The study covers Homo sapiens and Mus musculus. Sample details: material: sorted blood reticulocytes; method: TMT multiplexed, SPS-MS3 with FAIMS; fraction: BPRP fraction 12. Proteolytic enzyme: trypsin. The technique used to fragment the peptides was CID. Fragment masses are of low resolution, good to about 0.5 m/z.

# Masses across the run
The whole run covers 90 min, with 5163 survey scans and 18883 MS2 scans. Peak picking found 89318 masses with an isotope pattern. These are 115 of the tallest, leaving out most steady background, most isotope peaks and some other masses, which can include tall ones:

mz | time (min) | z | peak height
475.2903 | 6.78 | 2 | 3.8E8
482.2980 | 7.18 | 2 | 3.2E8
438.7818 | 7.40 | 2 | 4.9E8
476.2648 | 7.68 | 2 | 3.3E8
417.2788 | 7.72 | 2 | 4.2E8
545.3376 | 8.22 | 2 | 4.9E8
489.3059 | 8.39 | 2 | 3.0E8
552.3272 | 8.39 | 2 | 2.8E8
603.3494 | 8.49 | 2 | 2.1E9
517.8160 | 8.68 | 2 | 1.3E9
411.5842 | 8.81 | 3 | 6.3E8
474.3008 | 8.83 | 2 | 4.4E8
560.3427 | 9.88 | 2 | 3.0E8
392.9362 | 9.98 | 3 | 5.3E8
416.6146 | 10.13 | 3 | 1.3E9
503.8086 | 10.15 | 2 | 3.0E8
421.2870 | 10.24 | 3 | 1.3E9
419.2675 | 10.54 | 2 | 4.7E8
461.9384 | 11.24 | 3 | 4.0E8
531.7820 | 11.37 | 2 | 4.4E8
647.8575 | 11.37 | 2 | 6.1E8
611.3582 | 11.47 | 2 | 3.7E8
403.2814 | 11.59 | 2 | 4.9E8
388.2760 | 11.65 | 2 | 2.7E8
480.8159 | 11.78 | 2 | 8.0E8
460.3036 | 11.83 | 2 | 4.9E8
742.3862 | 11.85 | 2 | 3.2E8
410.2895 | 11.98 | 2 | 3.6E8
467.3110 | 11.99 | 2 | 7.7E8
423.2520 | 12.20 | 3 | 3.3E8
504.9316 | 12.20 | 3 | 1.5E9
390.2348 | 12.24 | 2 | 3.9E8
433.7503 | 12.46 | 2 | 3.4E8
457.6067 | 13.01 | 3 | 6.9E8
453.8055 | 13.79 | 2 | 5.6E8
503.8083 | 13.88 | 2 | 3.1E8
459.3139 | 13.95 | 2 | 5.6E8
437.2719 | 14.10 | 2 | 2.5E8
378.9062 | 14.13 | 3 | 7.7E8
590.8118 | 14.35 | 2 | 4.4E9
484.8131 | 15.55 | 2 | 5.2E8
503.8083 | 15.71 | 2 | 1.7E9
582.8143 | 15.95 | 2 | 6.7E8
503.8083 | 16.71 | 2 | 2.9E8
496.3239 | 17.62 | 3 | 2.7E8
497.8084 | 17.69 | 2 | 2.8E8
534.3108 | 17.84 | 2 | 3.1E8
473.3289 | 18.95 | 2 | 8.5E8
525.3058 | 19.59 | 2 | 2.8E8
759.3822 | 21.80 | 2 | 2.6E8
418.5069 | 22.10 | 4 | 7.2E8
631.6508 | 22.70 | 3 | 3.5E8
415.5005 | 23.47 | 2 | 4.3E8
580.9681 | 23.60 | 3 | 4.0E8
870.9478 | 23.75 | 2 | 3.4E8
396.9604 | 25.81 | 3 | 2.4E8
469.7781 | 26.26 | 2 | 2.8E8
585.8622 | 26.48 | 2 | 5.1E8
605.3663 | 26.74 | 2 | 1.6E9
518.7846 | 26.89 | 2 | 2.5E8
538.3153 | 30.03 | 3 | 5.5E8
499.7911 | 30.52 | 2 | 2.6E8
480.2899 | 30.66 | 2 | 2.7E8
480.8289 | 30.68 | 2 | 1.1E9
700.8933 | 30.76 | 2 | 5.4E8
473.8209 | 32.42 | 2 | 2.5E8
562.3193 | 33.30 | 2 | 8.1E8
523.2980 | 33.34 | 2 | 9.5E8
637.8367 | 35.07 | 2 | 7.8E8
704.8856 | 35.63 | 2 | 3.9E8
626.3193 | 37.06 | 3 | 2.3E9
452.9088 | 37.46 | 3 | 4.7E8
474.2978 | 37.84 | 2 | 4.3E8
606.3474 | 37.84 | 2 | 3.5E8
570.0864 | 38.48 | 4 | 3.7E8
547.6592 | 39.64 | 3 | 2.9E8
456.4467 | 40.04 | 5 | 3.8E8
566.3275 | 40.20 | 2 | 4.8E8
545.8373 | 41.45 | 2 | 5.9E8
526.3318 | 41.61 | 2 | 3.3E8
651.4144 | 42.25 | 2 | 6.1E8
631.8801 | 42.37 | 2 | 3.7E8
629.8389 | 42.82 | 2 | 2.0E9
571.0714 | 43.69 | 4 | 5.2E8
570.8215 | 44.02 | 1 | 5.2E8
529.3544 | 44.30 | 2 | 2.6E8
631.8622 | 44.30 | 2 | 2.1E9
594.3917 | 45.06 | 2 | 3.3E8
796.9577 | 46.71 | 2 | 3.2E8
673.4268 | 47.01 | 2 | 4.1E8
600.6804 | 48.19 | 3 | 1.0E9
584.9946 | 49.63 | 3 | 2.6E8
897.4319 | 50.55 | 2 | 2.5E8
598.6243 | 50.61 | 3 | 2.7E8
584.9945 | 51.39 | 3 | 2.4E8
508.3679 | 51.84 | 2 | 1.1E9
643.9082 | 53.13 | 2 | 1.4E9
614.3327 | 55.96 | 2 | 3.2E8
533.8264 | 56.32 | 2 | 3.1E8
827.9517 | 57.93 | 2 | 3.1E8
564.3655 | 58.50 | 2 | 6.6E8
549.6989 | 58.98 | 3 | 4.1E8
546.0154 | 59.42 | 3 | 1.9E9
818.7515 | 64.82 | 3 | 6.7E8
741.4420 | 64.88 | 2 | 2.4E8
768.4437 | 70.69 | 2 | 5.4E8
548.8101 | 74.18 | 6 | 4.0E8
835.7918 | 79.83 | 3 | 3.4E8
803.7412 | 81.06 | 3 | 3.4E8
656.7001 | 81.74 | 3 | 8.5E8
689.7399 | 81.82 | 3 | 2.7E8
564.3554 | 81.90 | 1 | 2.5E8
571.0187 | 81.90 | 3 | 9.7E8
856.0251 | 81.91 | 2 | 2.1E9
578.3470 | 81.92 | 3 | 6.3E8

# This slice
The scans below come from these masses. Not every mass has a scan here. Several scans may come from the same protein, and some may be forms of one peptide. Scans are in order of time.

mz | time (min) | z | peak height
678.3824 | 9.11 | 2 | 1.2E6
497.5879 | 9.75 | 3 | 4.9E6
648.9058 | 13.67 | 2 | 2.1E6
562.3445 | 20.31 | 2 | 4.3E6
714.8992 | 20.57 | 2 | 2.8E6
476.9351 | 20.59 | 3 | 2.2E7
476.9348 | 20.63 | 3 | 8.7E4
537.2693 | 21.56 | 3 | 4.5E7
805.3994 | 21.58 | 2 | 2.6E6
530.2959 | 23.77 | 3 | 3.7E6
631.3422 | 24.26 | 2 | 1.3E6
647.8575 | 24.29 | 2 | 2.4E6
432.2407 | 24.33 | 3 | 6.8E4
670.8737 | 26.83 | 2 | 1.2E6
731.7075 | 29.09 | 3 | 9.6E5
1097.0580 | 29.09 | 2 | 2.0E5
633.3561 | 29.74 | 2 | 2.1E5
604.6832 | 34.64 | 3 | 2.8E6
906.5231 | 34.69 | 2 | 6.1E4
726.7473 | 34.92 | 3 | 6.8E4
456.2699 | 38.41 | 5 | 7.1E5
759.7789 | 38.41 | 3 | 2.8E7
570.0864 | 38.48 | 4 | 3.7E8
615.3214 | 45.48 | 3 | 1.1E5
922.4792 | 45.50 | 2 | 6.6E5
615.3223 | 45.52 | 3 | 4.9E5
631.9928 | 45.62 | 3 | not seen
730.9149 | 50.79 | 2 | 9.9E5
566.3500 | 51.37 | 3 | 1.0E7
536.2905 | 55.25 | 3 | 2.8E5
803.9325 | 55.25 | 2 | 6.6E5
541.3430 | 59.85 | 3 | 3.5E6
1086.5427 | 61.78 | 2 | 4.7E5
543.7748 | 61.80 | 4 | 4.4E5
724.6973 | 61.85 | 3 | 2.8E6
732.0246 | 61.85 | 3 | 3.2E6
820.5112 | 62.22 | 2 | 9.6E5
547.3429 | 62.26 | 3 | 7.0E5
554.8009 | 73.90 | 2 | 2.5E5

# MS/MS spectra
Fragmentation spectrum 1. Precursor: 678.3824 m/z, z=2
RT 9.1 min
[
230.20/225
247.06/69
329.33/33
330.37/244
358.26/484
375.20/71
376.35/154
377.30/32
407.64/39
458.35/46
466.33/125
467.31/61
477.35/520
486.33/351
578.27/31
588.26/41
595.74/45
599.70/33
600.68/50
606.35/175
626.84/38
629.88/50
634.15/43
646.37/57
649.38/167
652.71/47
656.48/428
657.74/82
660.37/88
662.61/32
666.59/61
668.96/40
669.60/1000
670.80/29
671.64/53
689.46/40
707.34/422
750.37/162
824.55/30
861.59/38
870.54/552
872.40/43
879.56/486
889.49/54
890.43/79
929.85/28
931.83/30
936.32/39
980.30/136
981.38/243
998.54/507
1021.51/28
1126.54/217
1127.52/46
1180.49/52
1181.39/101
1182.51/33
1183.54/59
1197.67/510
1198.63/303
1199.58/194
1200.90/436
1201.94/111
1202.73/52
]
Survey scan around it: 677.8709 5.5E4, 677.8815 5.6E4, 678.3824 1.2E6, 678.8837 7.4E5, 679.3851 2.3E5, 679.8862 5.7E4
What each peak is:
y1: 376.35
y2: 477.35
y3: 606.35
y4: 707.34
y5: 870.54
y6: 998.54
b1: 358.26
b2: 486.33
b3: 649.38
b4: 750.37
b5: 879.56
y4-H2O: 689.46
b5-H2O: 861.59
a1: 330.37
a2: 458.35
parent-H2O^2: 669.60
y1+i: 377.30
Top candidate: (+229.16)-QQYTETK(+229.16)
Estimated confidence: confident
Other candidates: none in contention

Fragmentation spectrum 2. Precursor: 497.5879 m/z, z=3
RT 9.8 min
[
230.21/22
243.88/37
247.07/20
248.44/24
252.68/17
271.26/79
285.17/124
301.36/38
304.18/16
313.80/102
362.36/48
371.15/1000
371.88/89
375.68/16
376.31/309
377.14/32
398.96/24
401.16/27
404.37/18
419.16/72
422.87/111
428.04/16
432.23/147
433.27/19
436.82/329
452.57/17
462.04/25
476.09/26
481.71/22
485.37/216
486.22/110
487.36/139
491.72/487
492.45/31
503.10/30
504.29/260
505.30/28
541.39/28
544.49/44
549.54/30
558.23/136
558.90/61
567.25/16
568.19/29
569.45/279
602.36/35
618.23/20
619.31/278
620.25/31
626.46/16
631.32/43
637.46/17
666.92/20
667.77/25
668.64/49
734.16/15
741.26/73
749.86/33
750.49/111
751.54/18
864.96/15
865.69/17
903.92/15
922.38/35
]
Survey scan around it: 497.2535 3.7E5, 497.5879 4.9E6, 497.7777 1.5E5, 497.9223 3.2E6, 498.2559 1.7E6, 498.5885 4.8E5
What each peak is:
y1: 376.31
y2: 504.29
y3: 619.31
y4: 750.49
y6: 922.38
b2: 432.23
b3^2: 285.17
b4^2: 313.80
b5: 741.26
b5^2: 371.15
b6^2: 436.82
b8^2: 558.23
y2-NH3: 487.36
y3-NH3: 602.36
b7-H2O^2: 485.37
a3: 541.39
parent-H2O^3: 491.72
y1+i: 377.14
b2+i: 433.27
y2+i: 505.30
y3+i: 620.25
y4+i: 751.54
Top candidate: (+229.16)-AMHGDMDQK(+229.16)
Estimated confidence: confident
Other candidates: none in contention

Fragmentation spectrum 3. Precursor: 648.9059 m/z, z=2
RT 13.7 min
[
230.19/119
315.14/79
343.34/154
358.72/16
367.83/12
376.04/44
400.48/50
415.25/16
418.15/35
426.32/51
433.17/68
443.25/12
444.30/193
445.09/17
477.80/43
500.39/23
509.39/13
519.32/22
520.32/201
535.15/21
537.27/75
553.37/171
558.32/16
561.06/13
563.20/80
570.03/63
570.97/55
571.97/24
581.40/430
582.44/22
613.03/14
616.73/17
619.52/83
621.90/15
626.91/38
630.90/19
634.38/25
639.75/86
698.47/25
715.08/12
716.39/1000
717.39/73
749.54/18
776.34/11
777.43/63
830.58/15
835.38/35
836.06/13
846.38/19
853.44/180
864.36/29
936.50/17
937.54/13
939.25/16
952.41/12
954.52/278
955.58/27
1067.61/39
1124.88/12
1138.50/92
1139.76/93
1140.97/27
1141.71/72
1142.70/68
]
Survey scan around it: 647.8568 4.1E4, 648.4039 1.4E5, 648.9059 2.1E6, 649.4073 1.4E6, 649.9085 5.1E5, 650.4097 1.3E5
What each peak is:
y2: 433.17
y3: 520.32
y4: 619.52
y5: 716.39
y6: 853.44
y7: 954.52
y7^2: 477.80
b1: 343.34
b2: 444.30
b3: 581.40
b5: 777.43
b6: 864.36
y5-H2O: 698.47
y6-H2O: 835.38
b2-H2O: 426.32
b3-H2O: 563.20
a1: 315.14
a3: 553.37
parent-H2O^2: 639.75
b3+i: 582.44
y5+i: 717.39
y7+i: 955.58
Top candidate: (+229.16)-ITHPVSGK(+229.16)
Estimated confidence: confident
Other candidates: none in contention

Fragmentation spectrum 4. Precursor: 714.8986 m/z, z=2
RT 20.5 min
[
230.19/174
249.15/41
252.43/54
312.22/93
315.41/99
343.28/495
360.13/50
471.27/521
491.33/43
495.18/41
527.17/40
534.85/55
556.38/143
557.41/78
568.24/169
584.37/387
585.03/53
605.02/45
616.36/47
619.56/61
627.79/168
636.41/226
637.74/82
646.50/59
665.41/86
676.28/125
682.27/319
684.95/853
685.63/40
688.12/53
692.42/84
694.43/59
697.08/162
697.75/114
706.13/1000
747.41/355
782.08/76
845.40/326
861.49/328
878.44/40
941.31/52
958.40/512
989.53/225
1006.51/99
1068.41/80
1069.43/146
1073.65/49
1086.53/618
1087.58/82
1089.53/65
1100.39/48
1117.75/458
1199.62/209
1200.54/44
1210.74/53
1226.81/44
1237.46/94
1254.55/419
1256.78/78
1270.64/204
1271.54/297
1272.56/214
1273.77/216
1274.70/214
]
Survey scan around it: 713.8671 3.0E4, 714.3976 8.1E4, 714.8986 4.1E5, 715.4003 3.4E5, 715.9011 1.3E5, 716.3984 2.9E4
What each peak is:
y2: 312.22
y4: 568.24
y5: 682.27
y6: 845.40
y7: 958.40
y8: 1086.53
b1: 343.28
b2: 471.27
b3: 584.37
b4: 747.41
b5: 861.49
b6: 989.53
b7: 1117.75
b8: 1254.55
b8^2: 627.79
y8-H2O: 1068.41
y8-NH3: 1069.43
a3: 556.38
a7: 1089.53
parent-H2O^2: 706.13
y8+i: 1087.58
Top candidate: (+229.16)-LQLYNQQHR
Estimated confidence: confident
Other candidates: none in contention

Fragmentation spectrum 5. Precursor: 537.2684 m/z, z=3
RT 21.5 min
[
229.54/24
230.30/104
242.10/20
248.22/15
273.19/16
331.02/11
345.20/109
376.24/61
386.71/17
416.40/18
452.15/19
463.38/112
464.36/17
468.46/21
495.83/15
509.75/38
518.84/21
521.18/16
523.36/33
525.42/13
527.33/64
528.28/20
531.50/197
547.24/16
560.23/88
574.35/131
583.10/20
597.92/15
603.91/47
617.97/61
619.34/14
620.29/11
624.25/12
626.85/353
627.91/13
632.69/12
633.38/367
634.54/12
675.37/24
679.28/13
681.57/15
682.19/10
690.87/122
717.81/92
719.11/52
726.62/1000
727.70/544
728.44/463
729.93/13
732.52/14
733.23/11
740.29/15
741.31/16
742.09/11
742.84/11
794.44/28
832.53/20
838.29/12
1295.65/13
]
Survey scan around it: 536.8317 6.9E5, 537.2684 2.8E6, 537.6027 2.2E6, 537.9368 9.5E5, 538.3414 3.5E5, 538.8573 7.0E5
What each peak is:
y1: 376.24
y2: 463.38
y6^2: 468.46
y9^2: 633.38
b1: 345.20
b4: 675.37
b8^2: 574.35
b9^2: 617.97
y7-H2O^2: 523.36
parent-H2O^3: 531.50
y2+i: 464.36
Top candidate: (+229.16)-DAMQYASESK(+229.16) with a sodium ion in place of a proton (+21.982 Da); the site is not settled
Estimated confidence: probable
Other candidates: none in contention

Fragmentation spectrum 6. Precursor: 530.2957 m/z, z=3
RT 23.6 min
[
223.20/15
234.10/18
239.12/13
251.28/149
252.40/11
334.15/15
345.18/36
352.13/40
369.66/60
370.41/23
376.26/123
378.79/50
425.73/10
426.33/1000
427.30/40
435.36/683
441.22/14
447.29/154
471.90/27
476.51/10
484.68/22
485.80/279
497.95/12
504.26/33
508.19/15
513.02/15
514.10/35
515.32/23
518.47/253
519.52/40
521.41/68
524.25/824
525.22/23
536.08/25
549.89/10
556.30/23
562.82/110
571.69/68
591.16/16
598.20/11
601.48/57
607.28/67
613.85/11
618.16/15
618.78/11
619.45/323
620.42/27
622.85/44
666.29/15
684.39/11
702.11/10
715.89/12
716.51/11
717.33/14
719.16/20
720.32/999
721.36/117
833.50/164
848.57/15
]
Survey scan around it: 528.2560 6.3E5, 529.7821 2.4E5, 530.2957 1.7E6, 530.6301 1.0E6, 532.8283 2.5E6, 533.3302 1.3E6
What each peak is:
y1: 376.26
y2: 447.29
y3: 518.47
y4: 619.45
y5^2: 378.79
y6^2: 435.36
y9^2: 622.85
b1: 345.18
b4: 720.32
b5: 833.50
b6^2: 485.80
b8^2: 571.69
b9^2: 607.28
y6-H2O^2: 426.33
b8-H2O^2: 562.82
parent-H2O^3: 524.25
y3+i: 519.52
y4+i: 620.42
b4+i: 721.36
Top candidate: (+229.16)-DYPDIHTAAK(+229.16)
Estimated confidence: confident
Other candidates: none in contention

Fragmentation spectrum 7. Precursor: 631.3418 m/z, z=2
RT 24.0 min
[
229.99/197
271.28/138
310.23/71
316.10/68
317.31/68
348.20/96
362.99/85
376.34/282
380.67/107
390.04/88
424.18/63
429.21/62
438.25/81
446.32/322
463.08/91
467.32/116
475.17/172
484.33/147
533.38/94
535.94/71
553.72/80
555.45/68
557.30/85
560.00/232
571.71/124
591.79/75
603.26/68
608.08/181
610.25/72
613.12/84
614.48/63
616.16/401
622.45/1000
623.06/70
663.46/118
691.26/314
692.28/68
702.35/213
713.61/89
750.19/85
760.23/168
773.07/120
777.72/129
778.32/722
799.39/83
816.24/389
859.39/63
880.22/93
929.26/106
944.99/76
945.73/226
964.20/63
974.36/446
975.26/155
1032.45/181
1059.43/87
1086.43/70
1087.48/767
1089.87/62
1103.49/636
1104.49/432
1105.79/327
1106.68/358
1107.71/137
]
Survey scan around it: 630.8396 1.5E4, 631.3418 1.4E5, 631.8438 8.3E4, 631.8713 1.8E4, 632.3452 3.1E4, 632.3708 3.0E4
What each peak is:
y4: 484.33
y6: 702.35
y7: 816.24
b1: 317.31
b2: 446.32
b3: 560.00
b4: 691.26
b5: 778.32
b7: 974.36
b8: 1087.48
y4-NH3: 467.32
y7-NH3: 799.39
b2-NH3: 429.21
b5-H2O: 760.23
parent-H2O^2: 622.45
b4+i: 692.28
b7+i: 975.26
Top candidate: (+229.16)-SENMSPVLR
Estimated confidence: confident
Other candidates: none in contention

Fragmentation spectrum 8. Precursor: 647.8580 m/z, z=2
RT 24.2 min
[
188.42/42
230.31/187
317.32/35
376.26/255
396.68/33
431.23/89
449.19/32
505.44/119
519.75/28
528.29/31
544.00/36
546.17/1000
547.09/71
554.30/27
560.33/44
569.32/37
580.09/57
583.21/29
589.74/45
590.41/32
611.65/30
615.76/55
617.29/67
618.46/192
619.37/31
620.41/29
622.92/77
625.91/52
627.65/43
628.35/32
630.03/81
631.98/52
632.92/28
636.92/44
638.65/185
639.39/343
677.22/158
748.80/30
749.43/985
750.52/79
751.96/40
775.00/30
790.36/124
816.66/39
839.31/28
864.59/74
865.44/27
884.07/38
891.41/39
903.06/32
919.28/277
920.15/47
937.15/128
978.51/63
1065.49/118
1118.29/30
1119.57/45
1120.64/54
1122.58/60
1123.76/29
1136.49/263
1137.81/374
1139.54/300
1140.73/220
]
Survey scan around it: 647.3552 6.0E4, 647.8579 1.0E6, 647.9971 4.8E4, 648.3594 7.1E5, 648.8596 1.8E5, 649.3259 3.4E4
What each peak is:
y1: 376.26
y2: 505.44
y3: 618.46
y4: 749.43
y5: 864.59
y6: 978.51
b1: 317.32
b2: 431.23
b3: 546.17
b4: 677.22
b5: 790.36
b6: 919.28
b3-H2O: 528.29
a6: 891.41
parent-H2O^2: 638.65
b3+i: 547.09
y3+i: 619.37
y4+i: 750.52
y5+i: 865.44
b6+i: 920.15
Top candidate: (+229.16)-SNDMLEK(+229.16)
Estimated confidence: confident
Other candidates: none in contention

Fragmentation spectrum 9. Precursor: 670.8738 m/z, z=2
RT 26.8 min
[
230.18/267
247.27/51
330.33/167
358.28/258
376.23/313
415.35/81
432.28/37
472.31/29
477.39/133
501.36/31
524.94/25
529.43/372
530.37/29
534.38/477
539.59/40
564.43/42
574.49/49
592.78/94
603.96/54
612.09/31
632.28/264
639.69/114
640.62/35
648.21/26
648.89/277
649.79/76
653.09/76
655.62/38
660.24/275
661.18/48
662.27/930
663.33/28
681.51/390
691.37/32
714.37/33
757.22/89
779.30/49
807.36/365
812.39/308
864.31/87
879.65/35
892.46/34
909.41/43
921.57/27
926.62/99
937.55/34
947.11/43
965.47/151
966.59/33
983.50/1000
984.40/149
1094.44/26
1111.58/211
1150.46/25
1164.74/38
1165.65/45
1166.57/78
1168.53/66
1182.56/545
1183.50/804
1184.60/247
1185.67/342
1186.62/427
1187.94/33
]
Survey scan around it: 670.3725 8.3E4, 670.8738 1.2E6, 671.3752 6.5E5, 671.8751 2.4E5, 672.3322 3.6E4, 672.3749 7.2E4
What each peak is:
y1: 376.23
y2: 477.39
y3: 534.38
y4: 681.51
y5: 812.39
y6: 926.62
y7: 983.50
b1: 358.28
b2: 415.35
b3: 529.43
b4: 660.24
b5: 807.36
b6: 864.31
b7: 965.47
y6-NH3: 909.41
a1: 330.33
a3: 501.36
a4: 632.28
a7: 937.55
parent-H2O^2: 662.27
b3+i: 530.37
b4+i: 661.18
y7+i: 984.40
Top candidate: (+229.16)-QGNMFGTK(+229.16)
Estimated confidence: confident
Other candidates: none in contention

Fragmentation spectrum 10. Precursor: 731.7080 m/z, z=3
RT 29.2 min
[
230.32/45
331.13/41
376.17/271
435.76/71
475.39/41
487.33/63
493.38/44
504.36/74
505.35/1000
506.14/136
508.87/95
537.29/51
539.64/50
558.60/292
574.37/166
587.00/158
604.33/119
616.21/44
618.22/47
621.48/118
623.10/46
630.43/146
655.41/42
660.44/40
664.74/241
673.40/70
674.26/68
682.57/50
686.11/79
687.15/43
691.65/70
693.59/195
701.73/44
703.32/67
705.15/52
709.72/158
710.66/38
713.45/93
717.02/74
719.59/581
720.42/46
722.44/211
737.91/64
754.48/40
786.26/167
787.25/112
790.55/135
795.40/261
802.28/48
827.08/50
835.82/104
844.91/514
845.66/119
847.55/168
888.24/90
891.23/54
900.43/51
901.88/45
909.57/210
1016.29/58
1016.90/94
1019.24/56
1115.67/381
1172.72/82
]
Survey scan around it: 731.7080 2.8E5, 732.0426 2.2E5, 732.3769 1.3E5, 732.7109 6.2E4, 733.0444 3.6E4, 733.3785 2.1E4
What each peak is:
y1: 376.17
y2: 505.35
y3: 604.33
y4: 719.59
y5: 790.55
y6: 847.55
b3: 537.29
b6: 888.24
b7^2: 508.87
b8: 1115.67
b8^2: 558.60
b9: 1172.72
b9^2: 587.00
b10^2: 630.43
b13^2: 737.91
b14^2: 795.40
b15^2: 844.91
b16^2: 909.57
y2-H2O: 487.33
b10-H2O^2: 621.48
b12-H2O^2: 693.59
y4+i: 720.42
Top candidate: (+229.16)-GSYSYTQVGSSGADVEK(+229.16)
Estimated confidence: confident
Other candidates: none in contention

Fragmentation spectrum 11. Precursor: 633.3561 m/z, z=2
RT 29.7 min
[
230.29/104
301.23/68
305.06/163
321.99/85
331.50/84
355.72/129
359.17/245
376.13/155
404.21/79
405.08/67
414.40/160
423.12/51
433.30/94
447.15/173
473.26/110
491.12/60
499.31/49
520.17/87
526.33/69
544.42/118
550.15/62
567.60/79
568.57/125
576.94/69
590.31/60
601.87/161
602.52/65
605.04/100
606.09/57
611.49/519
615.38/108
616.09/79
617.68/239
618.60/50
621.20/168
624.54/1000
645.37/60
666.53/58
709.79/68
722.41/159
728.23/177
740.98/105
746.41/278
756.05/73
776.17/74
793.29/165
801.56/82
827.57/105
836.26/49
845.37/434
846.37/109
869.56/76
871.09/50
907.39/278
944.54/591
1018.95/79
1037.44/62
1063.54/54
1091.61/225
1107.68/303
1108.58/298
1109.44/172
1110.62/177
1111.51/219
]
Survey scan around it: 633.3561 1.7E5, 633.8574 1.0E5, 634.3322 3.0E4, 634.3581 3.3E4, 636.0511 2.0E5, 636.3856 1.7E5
What each peak is:
y2: 321.99
y4: 520.17
y5: 621.20
y6: 722.41
y7: 793.29
y8: 907.39
b1: 359.17
b2: 473.26
b3: 544.42
b4: 645.37
b5: 746.41
b6: 845.37
b7: 944.54
b8: 1091.61
y2-NH3: 305.06
y3-NH3: 404.21
b3-H2O: 526.33
b5-H2O: 728.23
a8: 1063.54
parent-H2O^2: 624.54
b6+i: 846.37
Top candidate: (+229.16)-ENATTVVFR
Estimated confidence: confident
Other candidates: none in contention

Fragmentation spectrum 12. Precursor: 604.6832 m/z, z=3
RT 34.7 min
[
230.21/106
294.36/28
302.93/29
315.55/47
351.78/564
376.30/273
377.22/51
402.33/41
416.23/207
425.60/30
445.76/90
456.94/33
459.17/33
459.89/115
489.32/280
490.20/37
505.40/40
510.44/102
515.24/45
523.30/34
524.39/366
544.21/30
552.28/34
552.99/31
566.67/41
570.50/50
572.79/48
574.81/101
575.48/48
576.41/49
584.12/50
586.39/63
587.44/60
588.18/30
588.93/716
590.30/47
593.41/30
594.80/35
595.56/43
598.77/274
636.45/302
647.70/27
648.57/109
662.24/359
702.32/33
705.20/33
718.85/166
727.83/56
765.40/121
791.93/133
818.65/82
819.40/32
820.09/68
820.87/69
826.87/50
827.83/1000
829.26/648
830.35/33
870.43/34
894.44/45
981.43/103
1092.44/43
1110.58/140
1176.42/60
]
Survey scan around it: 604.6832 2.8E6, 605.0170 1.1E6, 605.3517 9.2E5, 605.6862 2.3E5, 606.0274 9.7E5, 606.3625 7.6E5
What each peak is:
y1: 376.30
y2: 489.32
y3: 636.45
y4: 765.40
y5: 894.44
y6: 981.43
y7: 1110.58
b2^2: 351.78
b3^2: 416.23
b4^2: 459.89
b5^2: 524.39
b6^2: 588.93
b7^2: 662.24
b8^2: 718.85
parent-H2O^3: 598.77
y1+i: 377.22
y2+i: 490.20
Top candidate: (+229.16)-K(+229.16)DESEEFLK(+229.16)
Estimated confidence: confident
Other candidates: none in contention

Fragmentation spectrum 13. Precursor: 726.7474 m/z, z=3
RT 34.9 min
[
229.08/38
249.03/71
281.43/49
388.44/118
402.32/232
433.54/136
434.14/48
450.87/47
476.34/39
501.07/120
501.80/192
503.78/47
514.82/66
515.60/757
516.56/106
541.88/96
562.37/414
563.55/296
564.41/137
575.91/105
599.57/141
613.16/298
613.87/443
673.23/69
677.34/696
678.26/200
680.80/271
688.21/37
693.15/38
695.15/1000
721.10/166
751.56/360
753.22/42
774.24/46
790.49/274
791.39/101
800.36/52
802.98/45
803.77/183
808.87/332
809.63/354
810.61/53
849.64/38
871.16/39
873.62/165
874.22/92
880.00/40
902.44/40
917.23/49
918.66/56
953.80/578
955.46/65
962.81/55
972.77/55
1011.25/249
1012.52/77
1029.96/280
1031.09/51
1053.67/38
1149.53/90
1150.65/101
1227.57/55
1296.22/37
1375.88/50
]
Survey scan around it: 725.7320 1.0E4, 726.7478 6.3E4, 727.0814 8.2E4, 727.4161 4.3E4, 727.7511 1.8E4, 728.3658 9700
What each peak is:
y2: 433.54
y3: 562.37
y4: 677.34
y5: 790.49
y6: 953.80
y10: 1375.88
y11^2: 753.22
b3: 803.77
b3^2: 402.32
b5: 1029.96
b5^2: 515.60
b8^2: 695.15
b9^2: 751.56
b10^2: 808.87
b11^2: 873.62
b12^2: 902.44
parent-H2O^3: 721.10
y4+i: 678.26
y5+i: 791.39
b5+i: 1031.09
Top candidate: (+229.16)-K(+229.16)SEPEPVYIDEGK(+229.16)
Estimated confidence: confident
Other candidates: none in contention

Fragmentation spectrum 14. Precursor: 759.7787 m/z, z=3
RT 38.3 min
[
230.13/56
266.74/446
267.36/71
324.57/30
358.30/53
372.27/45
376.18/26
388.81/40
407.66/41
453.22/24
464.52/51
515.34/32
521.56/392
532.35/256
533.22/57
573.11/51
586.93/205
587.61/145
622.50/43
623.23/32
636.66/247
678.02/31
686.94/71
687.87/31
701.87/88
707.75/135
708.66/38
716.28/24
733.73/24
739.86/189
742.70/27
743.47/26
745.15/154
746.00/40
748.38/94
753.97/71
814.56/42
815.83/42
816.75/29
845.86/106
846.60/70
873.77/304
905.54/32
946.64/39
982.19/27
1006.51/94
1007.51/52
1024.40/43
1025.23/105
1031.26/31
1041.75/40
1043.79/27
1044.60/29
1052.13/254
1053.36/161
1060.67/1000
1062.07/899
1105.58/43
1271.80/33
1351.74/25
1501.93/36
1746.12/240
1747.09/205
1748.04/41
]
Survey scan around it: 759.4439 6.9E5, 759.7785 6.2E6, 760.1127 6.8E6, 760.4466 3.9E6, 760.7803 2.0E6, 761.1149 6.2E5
What each peak is:
y2: 532.35
y2^2: 266.74
y4^2: 388.81
y5: 905.54
y5^2: 453.22
y6: 1006.51
y7: 1105.58
y13^2: 845.86
b3^2: 372.27
b4: 814.56
b5^2: 464.52
b6: 1041.75
b6^2: 521.56
b7^2: 586.93
b8: 1271.80
b8^2: 636.66
b9^2: 686.94
b10: 1501.93
b11^2: 815.83
b12: 1746.12
b12^2: 873.77
b13^2: 1052.13
b13^3: 701.87
y2-NH3: 515.34
b9-H2O^2: 678.02
parent-H2O^3: 753.97
y2+i: 533.22
y6+i: 1007.51
b12+i: 1747.09
Top candidate: (+229.16)-K(+229.16)GVAINMVTEEDK(+229.16)R
Estimated confidence: confident
Other candidates: none in contention

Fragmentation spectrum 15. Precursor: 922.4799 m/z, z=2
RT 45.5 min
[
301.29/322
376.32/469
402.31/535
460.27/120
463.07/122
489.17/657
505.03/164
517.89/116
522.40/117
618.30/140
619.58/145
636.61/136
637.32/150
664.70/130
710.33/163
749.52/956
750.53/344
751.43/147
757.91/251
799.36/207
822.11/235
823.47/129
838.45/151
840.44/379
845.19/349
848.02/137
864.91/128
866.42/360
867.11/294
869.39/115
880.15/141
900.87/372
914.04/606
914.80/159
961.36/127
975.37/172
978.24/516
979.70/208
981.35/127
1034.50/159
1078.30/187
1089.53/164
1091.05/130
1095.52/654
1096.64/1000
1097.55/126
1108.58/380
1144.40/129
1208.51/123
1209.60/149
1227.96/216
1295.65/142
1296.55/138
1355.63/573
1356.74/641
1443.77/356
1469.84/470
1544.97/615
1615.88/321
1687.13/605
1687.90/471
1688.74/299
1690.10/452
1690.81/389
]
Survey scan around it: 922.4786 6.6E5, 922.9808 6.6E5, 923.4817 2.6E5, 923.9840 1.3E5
What each peak is:
y1: 376.32
y4: 749.52
y9: 1295.65
b1: 301.29
b2: 402.31
b6: 866.42
b8: 1095.52
b10: 1355.63
y7-H2O: 1089.53
b9-NH3: 1209.60
a6: 838.45
b4-H2O or y3: 618.30
y8 or b9-H2O: 1208.51
y4+i: 750.53
y9+i: 1296.55
Top candidate: (+229.16)-ATFSTENDMEIK(+229.16)
Estimated confidence: confident
Other candidates: none in contention

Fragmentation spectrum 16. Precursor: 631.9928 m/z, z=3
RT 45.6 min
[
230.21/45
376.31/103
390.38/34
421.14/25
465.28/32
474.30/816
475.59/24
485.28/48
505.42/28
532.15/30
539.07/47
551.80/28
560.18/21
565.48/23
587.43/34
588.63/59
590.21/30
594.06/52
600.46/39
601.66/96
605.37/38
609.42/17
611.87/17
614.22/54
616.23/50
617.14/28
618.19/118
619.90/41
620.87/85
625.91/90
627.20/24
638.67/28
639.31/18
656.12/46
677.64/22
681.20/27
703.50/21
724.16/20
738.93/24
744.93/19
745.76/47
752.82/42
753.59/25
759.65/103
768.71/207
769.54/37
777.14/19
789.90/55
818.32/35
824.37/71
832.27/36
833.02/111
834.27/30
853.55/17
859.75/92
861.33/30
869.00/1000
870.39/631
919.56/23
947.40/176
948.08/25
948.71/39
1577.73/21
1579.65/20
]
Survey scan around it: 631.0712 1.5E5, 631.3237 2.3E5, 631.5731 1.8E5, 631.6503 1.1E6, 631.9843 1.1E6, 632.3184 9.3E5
What each peak is:
y1: 376.31
y9^2: 638.67
y10^2: 703.50
y11^2: 752.82
b3: 618.19
b5: 818.32
b11^2: 759.65
a3: 590.21
y6^2 or b6^2: 474.30
y6 or b6: 947.40
parent-H2O^3: 625.91
Top candidate: (+229.16)-C(+57.02)VETVELGSYEK(+229.16) + a sodium ion in place of a proton (+21.982 Da) (site open)
Estimated confidence: probable
Other candidates: none in contention

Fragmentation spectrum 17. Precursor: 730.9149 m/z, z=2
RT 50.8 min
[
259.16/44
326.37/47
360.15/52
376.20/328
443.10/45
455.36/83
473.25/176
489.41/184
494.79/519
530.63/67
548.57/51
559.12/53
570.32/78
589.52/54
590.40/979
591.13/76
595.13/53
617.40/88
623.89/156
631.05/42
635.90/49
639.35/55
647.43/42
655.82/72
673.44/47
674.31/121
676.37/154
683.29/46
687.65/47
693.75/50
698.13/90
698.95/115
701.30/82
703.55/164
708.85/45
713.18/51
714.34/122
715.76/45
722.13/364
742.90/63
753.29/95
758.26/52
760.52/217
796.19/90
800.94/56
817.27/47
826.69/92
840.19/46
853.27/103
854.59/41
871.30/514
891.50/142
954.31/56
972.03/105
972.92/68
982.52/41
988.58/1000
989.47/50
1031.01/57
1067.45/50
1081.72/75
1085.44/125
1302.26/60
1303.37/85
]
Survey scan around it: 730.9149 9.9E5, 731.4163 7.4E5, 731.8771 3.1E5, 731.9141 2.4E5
What each peak is:
y1: 376.20
y2: 489.41
y3: 590.40
y4: 703.55
y5: 760.52
y6: 891.50
y7: 988.58
y7^2: 494.79
y9^2: 623.89
y10^2: 674.31
b4: 473.25
b5: 570.32
b6: 701.30
b7: 758.26
b8: 871.30
b10: 1085.44
b4-H2O: 455.36
b6-H2O: 683.29
b8-H2O: 853.27
b9-H2O: 954.31
b10-H2O: 1067.45
parent-H2O^2: 722.13
y7+i: 989.47
Top candidate: ITEEPMGITLK(+229.16)
Estimated confidence: confident
Other candidates: none in contention

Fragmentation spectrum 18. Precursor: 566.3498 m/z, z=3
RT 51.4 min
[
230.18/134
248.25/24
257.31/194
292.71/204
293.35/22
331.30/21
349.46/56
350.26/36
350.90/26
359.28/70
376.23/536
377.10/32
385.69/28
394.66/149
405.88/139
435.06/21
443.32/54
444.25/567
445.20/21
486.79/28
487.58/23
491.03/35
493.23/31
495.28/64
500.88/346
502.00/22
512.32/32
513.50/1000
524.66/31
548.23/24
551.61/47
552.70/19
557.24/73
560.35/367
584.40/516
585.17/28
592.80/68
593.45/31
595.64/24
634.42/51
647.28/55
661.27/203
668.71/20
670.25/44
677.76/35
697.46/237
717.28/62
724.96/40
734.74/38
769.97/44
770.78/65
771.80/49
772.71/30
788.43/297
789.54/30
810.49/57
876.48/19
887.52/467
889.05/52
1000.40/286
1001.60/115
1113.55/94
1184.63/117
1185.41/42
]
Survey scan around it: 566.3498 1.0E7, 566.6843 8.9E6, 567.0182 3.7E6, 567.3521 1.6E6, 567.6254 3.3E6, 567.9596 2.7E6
What each peak is:
y1: 376.23
y2: 513.50
y2^2: 257.31
y3: 584.40
y3^2: 292.71
y4: 697.46
y5: 810.49
y5^2: 405.88
y7^2: 491.03
y10^2: 634.42
b5: 717.28
b6: 788.43
b6^2: 394.66
b7: 887.52
b7^2: 444.25
b8: 1000.40
b8^2: 500.88
b9: 1113.55
b10: 1184.63
b10^2: 592.80
b11^2: 661.27
y2-H2O: 495.28
parent-H2O^3: 560.35
y1+i: 377.10
b6+i: 789.54
Top candidate: (+229.16)-LSGTEAVLIAHK(+229.16)
Estimated confidence: confident
Other candidates: none in contention

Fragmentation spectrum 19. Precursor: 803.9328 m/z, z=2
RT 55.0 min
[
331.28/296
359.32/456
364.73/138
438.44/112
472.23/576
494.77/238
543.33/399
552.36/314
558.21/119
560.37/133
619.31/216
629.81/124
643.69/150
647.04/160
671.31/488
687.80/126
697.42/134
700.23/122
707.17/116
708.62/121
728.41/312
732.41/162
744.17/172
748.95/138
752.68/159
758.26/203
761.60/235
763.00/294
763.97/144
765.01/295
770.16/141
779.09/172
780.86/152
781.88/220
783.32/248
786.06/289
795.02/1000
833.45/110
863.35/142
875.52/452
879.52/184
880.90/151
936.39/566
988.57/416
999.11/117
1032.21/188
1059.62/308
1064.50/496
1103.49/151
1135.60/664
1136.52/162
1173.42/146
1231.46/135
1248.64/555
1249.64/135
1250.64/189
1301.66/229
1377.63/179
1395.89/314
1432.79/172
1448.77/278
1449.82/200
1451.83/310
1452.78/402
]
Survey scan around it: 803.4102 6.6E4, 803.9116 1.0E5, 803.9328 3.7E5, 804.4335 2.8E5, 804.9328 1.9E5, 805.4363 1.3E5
What each peak is:
y5: 619.31
y6: 732.41
y7: 879.52
y8: 936.39
y9: 1064.50
y10: 1135.60
y11: 1248.64
b1: 359.32
b2: 472.23
b3: 543.33
b4: 671.31
b5: 728.41
b6: 875.52
b7: 988.57
b8: 1059.62
b10: 1301.66
b11: 1432.79
a1: 331.28
parent-H2O^2: 795.02
y10+i: 1136.52
y11+i: 1249.64
Top candidate: (+229.16)-ELAQGFLANQMR
Estimated confidence: confident
Other candidates: none in contention

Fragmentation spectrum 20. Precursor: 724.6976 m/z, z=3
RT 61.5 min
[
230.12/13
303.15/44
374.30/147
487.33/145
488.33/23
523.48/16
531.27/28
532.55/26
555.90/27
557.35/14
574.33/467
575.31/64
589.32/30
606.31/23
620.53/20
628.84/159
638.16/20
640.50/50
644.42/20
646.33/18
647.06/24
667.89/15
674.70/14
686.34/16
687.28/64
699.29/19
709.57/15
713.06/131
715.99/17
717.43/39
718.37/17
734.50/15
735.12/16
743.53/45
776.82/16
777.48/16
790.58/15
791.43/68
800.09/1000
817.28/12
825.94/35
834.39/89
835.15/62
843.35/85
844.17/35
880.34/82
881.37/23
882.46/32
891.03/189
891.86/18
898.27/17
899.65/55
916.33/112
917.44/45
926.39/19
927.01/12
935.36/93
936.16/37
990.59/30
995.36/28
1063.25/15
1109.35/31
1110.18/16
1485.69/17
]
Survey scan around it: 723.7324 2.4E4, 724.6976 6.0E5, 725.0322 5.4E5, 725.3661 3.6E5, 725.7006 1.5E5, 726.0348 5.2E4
What each peak is:
y3: 374.30
y4: 487.33
y5: 574.33
y6: 687.28
y8: 916.33
y9^2: 532.55
y10^2: 589.32
y11^2: 647.06
b3: 531.27
b5: 717.43
b6: 880.34
b7: 995.36
b8: 1109.35
b9^2: 628.84
b11: 1485.69
b11^2: 743.53
b12^2: 800.09
b13^2: 843.35
b15^2: 935.36
b13-H2O^2: 834.39
b14-H2O^2: 891.03
b16-H2O^2: 990.59
y4+i: 488.33
y5+i: 575.31
b5+i: 718.37
b6+i: 881.37
y8+i: 917.44
b8+i: 1110.18
Top candidate: (+229.16)-TSIDAYDNFDNISLAQR
Estimated confidence: confident
Other candidates: none in contention

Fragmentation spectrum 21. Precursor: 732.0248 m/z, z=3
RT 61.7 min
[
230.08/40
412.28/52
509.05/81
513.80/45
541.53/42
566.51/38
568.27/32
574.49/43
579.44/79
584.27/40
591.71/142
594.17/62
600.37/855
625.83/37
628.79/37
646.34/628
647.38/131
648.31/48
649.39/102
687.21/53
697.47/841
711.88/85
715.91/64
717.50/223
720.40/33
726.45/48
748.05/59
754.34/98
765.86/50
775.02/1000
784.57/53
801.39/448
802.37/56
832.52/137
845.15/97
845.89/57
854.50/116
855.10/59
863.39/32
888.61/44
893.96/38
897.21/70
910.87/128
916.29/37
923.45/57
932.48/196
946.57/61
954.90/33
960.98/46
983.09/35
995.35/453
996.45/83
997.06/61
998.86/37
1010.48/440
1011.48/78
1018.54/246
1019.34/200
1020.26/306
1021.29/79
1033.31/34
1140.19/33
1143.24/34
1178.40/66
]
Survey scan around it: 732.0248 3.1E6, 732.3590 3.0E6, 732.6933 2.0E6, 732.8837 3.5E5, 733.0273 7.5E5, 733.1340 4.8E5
Relative to scan 20, this peptide measures about 21.98 Da heavier. The peaks in common include that scan's b5, b7, b9^2 and y5. Moved by the same mass, divided by the ion's charge: scan 20's b11^2 to 754.34, b13^2 to 854.50, b15^2 to 946.57, y10^2 to 600.37.
What each peak is:
y5: 574.49
y7: 801.39
y10^2: 600.37
y13^2: 775.02
y14^2: 832.52
y16^2: 932.48
b4: 646.34
b5: 717.50
b7: 995.35
b9^2: 628.79
b10^2: 697.47
b11^2: 754.34
b13^2: 854.50
b14^2: 910.87
b15^2: 946.57
b16^2: 1010.48
y10-NH3^2 or y10-H2O^2: 591.71
b4+i: 647.38
y7+i: 802.37
b7+i: 996.45
Top candidate: (+229.16)-TSIDAYDNFDNISLAQR with a sodium ion in place of a proton (+21.982 Da) (unlocalised)
Estimated confidence: probable
Other candidates: none in contention

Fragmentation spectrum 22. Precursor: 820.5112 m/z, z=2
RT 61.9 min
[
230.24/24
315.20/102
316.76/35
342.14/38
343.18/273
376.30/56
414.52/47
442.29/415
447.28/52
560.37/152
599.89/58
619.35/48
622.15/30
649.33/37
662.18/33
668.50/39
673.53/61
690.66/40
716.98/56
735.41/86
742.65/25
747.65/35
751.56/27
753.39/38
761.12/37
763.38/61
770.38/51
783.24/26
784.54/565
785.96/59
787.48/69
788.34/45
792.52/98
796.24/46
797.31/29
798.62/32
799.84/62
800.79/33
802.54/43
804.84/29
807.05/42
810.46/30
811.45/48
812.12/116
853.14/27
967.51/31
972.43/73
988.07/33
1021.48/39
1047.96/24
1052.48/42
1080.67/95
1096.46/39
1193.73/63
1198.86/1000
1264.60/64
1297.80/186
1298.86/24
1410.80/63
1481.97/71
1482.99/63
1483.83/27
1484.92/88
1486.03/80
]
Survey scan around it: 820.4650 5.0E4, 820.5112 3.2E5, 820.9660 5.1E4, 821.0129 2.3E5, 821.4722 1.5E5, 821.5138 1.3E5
What each peak is:
y1: 376.30
y2: 447.28
y3: 560.37
y4: 673.53
y5: 787.48
y7: 972.43
y9: 1198.86
y9^2: 599.89
y10: 1297.80
y10^2: 649.33
b1: 343.18
b2: 442.29
b4: 668.50
b7: 967.51
b8: 1080.67
b9: 1193.73
b10: 1264.60
y5-NH3: 770.38
a1: 315.20
parent-H2O^2: 811.45
y5+i: 788.34
y10+i: 1298.86
Top candidate: (+229.16)-IVPEGQNILAK(+229.16)
Estimated confidence: confident
Other candidates: none in contention

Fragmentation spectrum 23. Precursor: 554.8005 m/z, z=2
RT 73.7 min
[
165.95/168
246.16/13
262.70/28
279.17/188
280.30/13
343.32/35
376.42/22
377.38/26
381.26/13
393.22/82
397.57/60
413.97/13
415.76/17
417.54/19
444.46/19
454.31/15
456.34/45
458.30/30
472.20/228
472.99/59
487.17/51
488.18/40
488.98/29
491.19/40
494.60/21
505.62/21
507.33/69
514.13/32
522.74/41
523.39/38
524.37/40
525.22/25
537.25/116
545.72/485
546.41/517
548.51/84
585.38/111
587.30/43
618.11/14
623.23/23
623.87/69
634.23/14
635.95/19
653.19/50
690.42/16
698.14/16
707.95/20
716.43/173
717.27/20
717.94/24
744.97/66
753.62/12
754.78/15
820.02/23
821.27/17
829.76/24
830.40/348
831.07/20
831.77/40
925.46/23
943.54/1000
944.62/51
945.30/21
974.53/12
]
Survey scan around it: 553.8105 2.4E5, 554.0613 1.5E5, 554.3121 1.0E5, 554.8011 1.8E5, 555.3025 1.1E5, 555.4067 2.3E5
What each peak is:
y1: 165.95
y2: 279.17
y3: 393.22
y5: 653.19
b1: 343.32
b2: 456.34
b3: 585.38
b4: 716.43
b5: 830.40
b6: 943.54
b6-H2O: 925.46
parent-H2O^2: 545.72
b4+i: 717.27
b6+i: 944.62
Top candidate: (+229.16)-LLEMNLM(+15.99)
Estimated confidence: confident
Other candidates: none in contention

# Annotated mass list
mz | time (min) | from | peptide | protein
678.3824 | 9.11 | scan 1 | (+229.16)-QQYTETK(+229.16) | Stam2
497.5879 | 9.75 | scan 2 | (+229.16)-AMHGDMDQK(+229.16) | Eif4a1
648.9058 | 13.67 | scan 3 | (+229.16)-ITHPVSGK(+229.16) | Nudt9
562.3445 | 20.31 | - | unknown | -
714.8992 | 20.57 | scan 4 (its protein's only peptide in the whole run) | (+229.16)-LQLYNQQHR | Tspan33 (rests on one peptide)
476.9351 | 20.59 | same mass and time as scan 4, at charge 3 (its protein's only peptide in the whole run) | (+229.16)-LQLYNQQHR | Tspan33 (rests on one peptide)
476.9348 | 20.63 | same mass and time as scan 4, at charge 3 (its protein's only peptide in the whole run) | (+229.16)-LQLYNQQHR | Tspan33 (rests on one peptide)
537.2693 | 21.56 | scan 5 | (+229.16)-DAMQYASESK(+229.16) with a sodium ion in place of a proton (+21.982 Da); the site is not settled | Cltc
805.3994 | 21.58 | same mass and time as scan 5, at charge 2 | (+229.16)-DAMQYASESK(+229.16) with a sodium ion in place of a proton (+21.982 Da) (unlocalised) | Cltc
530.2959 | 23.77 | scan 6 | (+229.16)-DYPDIHTAAK(+229.16) | Kntc1
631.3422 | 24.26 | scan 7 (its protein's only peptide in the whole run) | (+229.16)-SENMSPVLR | Fadd (rests on one peptide)
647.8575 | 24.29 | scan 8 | (+229.16)-SNDMLEK(+229.16) | Kntc1
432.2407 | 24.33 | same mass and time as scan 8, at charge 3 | (+229.16)-SNDMLEK(+229.16) | Kntc1
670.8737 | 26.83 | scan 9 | (+229.16)-QGNMFGTK(+229.16) | Mpp1
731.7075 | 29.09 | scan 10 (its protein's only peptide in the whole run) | (+229.16)-GSYSYTQVGSSGADVEK(+229.16) | Smox (rests on one peptide)
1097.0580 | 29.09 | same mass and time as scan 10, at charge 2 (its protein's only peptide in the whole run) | (+229.16)-GSYSYTQVGSSGADVEK(+229.16) | Smox (rests on one peptide)
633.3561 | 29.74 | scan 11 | (+229.16)-ENATTVVFR | Kntc1
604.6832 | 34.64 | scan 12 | (+229.16)-K(+229.16)DESEEFLK(+229.16) | Kntc1
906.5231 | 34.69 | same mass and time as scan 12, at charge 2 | (+229.16)-K(+229.16)DESEEFLK(+229.16) | Kntc1
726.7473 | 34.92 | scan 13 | (+229.16)-K(+229.16)SEPEPVYIDEGK(+229.16) | Stam2
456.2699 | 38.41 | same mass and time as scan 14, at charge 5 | (+229.16)-K(+229.16)GVAINMVTEEDK(+229.16)R | Eif4a1
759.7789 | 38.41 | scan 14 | (+229.16)-K(+229.16)GVAINMVTEEDK(+229.16)R | Eif4a1
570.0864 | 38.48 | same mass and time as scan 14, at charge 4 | (+229.16)-K(+229.16)GVAINMVTEEDK(+229.16)R | Eif4a1
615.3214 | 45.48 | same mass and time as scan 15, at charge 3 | (+229.16)-ATFSTENDMEIK(+229.16) | Rb1cc1
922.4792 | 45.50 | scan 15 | (+229.16)-ATFSTENDMEIK(+229.16) | Rb1cc1
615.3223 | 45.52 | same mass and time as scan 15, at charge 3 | (+229.16)-ATFSTENDMEIK(+229.16) | Rb1cc1
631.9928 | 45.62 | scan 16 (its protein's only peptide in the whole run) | (+229.16)-C(+57.02)VETVELGSYEK(+229.16), carrying a sodium ion in place of a proton (+21.982 Da) at an undetermined site | Plekho2 (rests on one peptide)
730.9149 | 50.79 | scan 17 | ITEEPMGITLK(+229.16) | Mpp1
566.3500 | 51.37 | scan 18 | (+229.16)-LSGTEAVLIAHK(+229.16) | Kntc1
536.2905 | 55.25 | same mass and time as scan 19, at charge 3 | (+229.16)-ELAQGFLANQMR | Rb1cc1
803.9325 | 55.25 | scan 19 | (+229.16)-ELAQGFLANQMR | Rb1cc1
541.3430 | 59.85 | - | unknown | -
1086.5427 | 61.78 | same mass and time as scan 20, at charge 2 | (+229.16)-TSIDAYDNFDNISLAQR | Cltc
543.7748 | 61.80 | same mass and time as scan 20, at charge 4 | (+229.16)-TSIDAYDNFDNISLAQR | Cltc
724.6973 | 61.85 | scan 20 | (+229.16)-TSIDAYDNFDNISLAQR | Cltc
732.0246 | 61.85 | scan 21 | (+229.16)-TSIDAYDNFDNISLAQR and a sodium ion in place of a proton (+21.982 Da), position not fixed by the fragments | Cltc
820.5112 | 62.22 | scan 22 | (+229.16)-IVPEGQNILAK(+229.16) | Kntc1
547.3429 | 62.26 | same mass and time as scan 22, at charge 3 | (+229.16)-IVPEGQNILAK(+229.16) | Kntc1
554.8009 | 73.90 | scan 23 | (+229.16)-LLEMNLM(+15.99) | Cltc

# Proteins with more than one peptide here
- Scans 1 and 13: 2 peptides of Signal transducing adapter molecule 2 (Stam2, O88811). These scans cover residues 183-189 and 284-296 of its 523 residues.
- Scans 2 and 14: 2 peptides of Eukaryotic initiation factor 4A-I (Eif4a1, P60843). These scans cover residues 301-309 and 369-382 of its 406 residues.
- Scans 5, 20, 21 and 23: 3 peptides of Clathrin heavy chain 1 (Cltc, Q68FD5). These scans cover residues 584-590, 1482-1498 and 1536-1545 of its 1675 residues.
- Scans 6, 8, 11, 12, 18 and 22: 6 peptides of Kinetochore-associated protein 1 (Kntc1, Q8C3Y4). These scans cover residues 432-438, 616-626, 714-722, 977-985, 1744-1755 and 1792-1801 of its 2207 residues.
- Scans 9 and 17: 2 peptides of 55 kDa erythrocyte membrane protein (Mpp1, P70290). These scans cover residues 77-87 and 355-362 of its 466 residues.
- Scans 15 and 19: 2 peptides of RB1-inducible coiled-coil protein 1 (Rb1cc1, Q9ESK9). These scans cover residues 90-101 and 387-398 of its 1588 residues.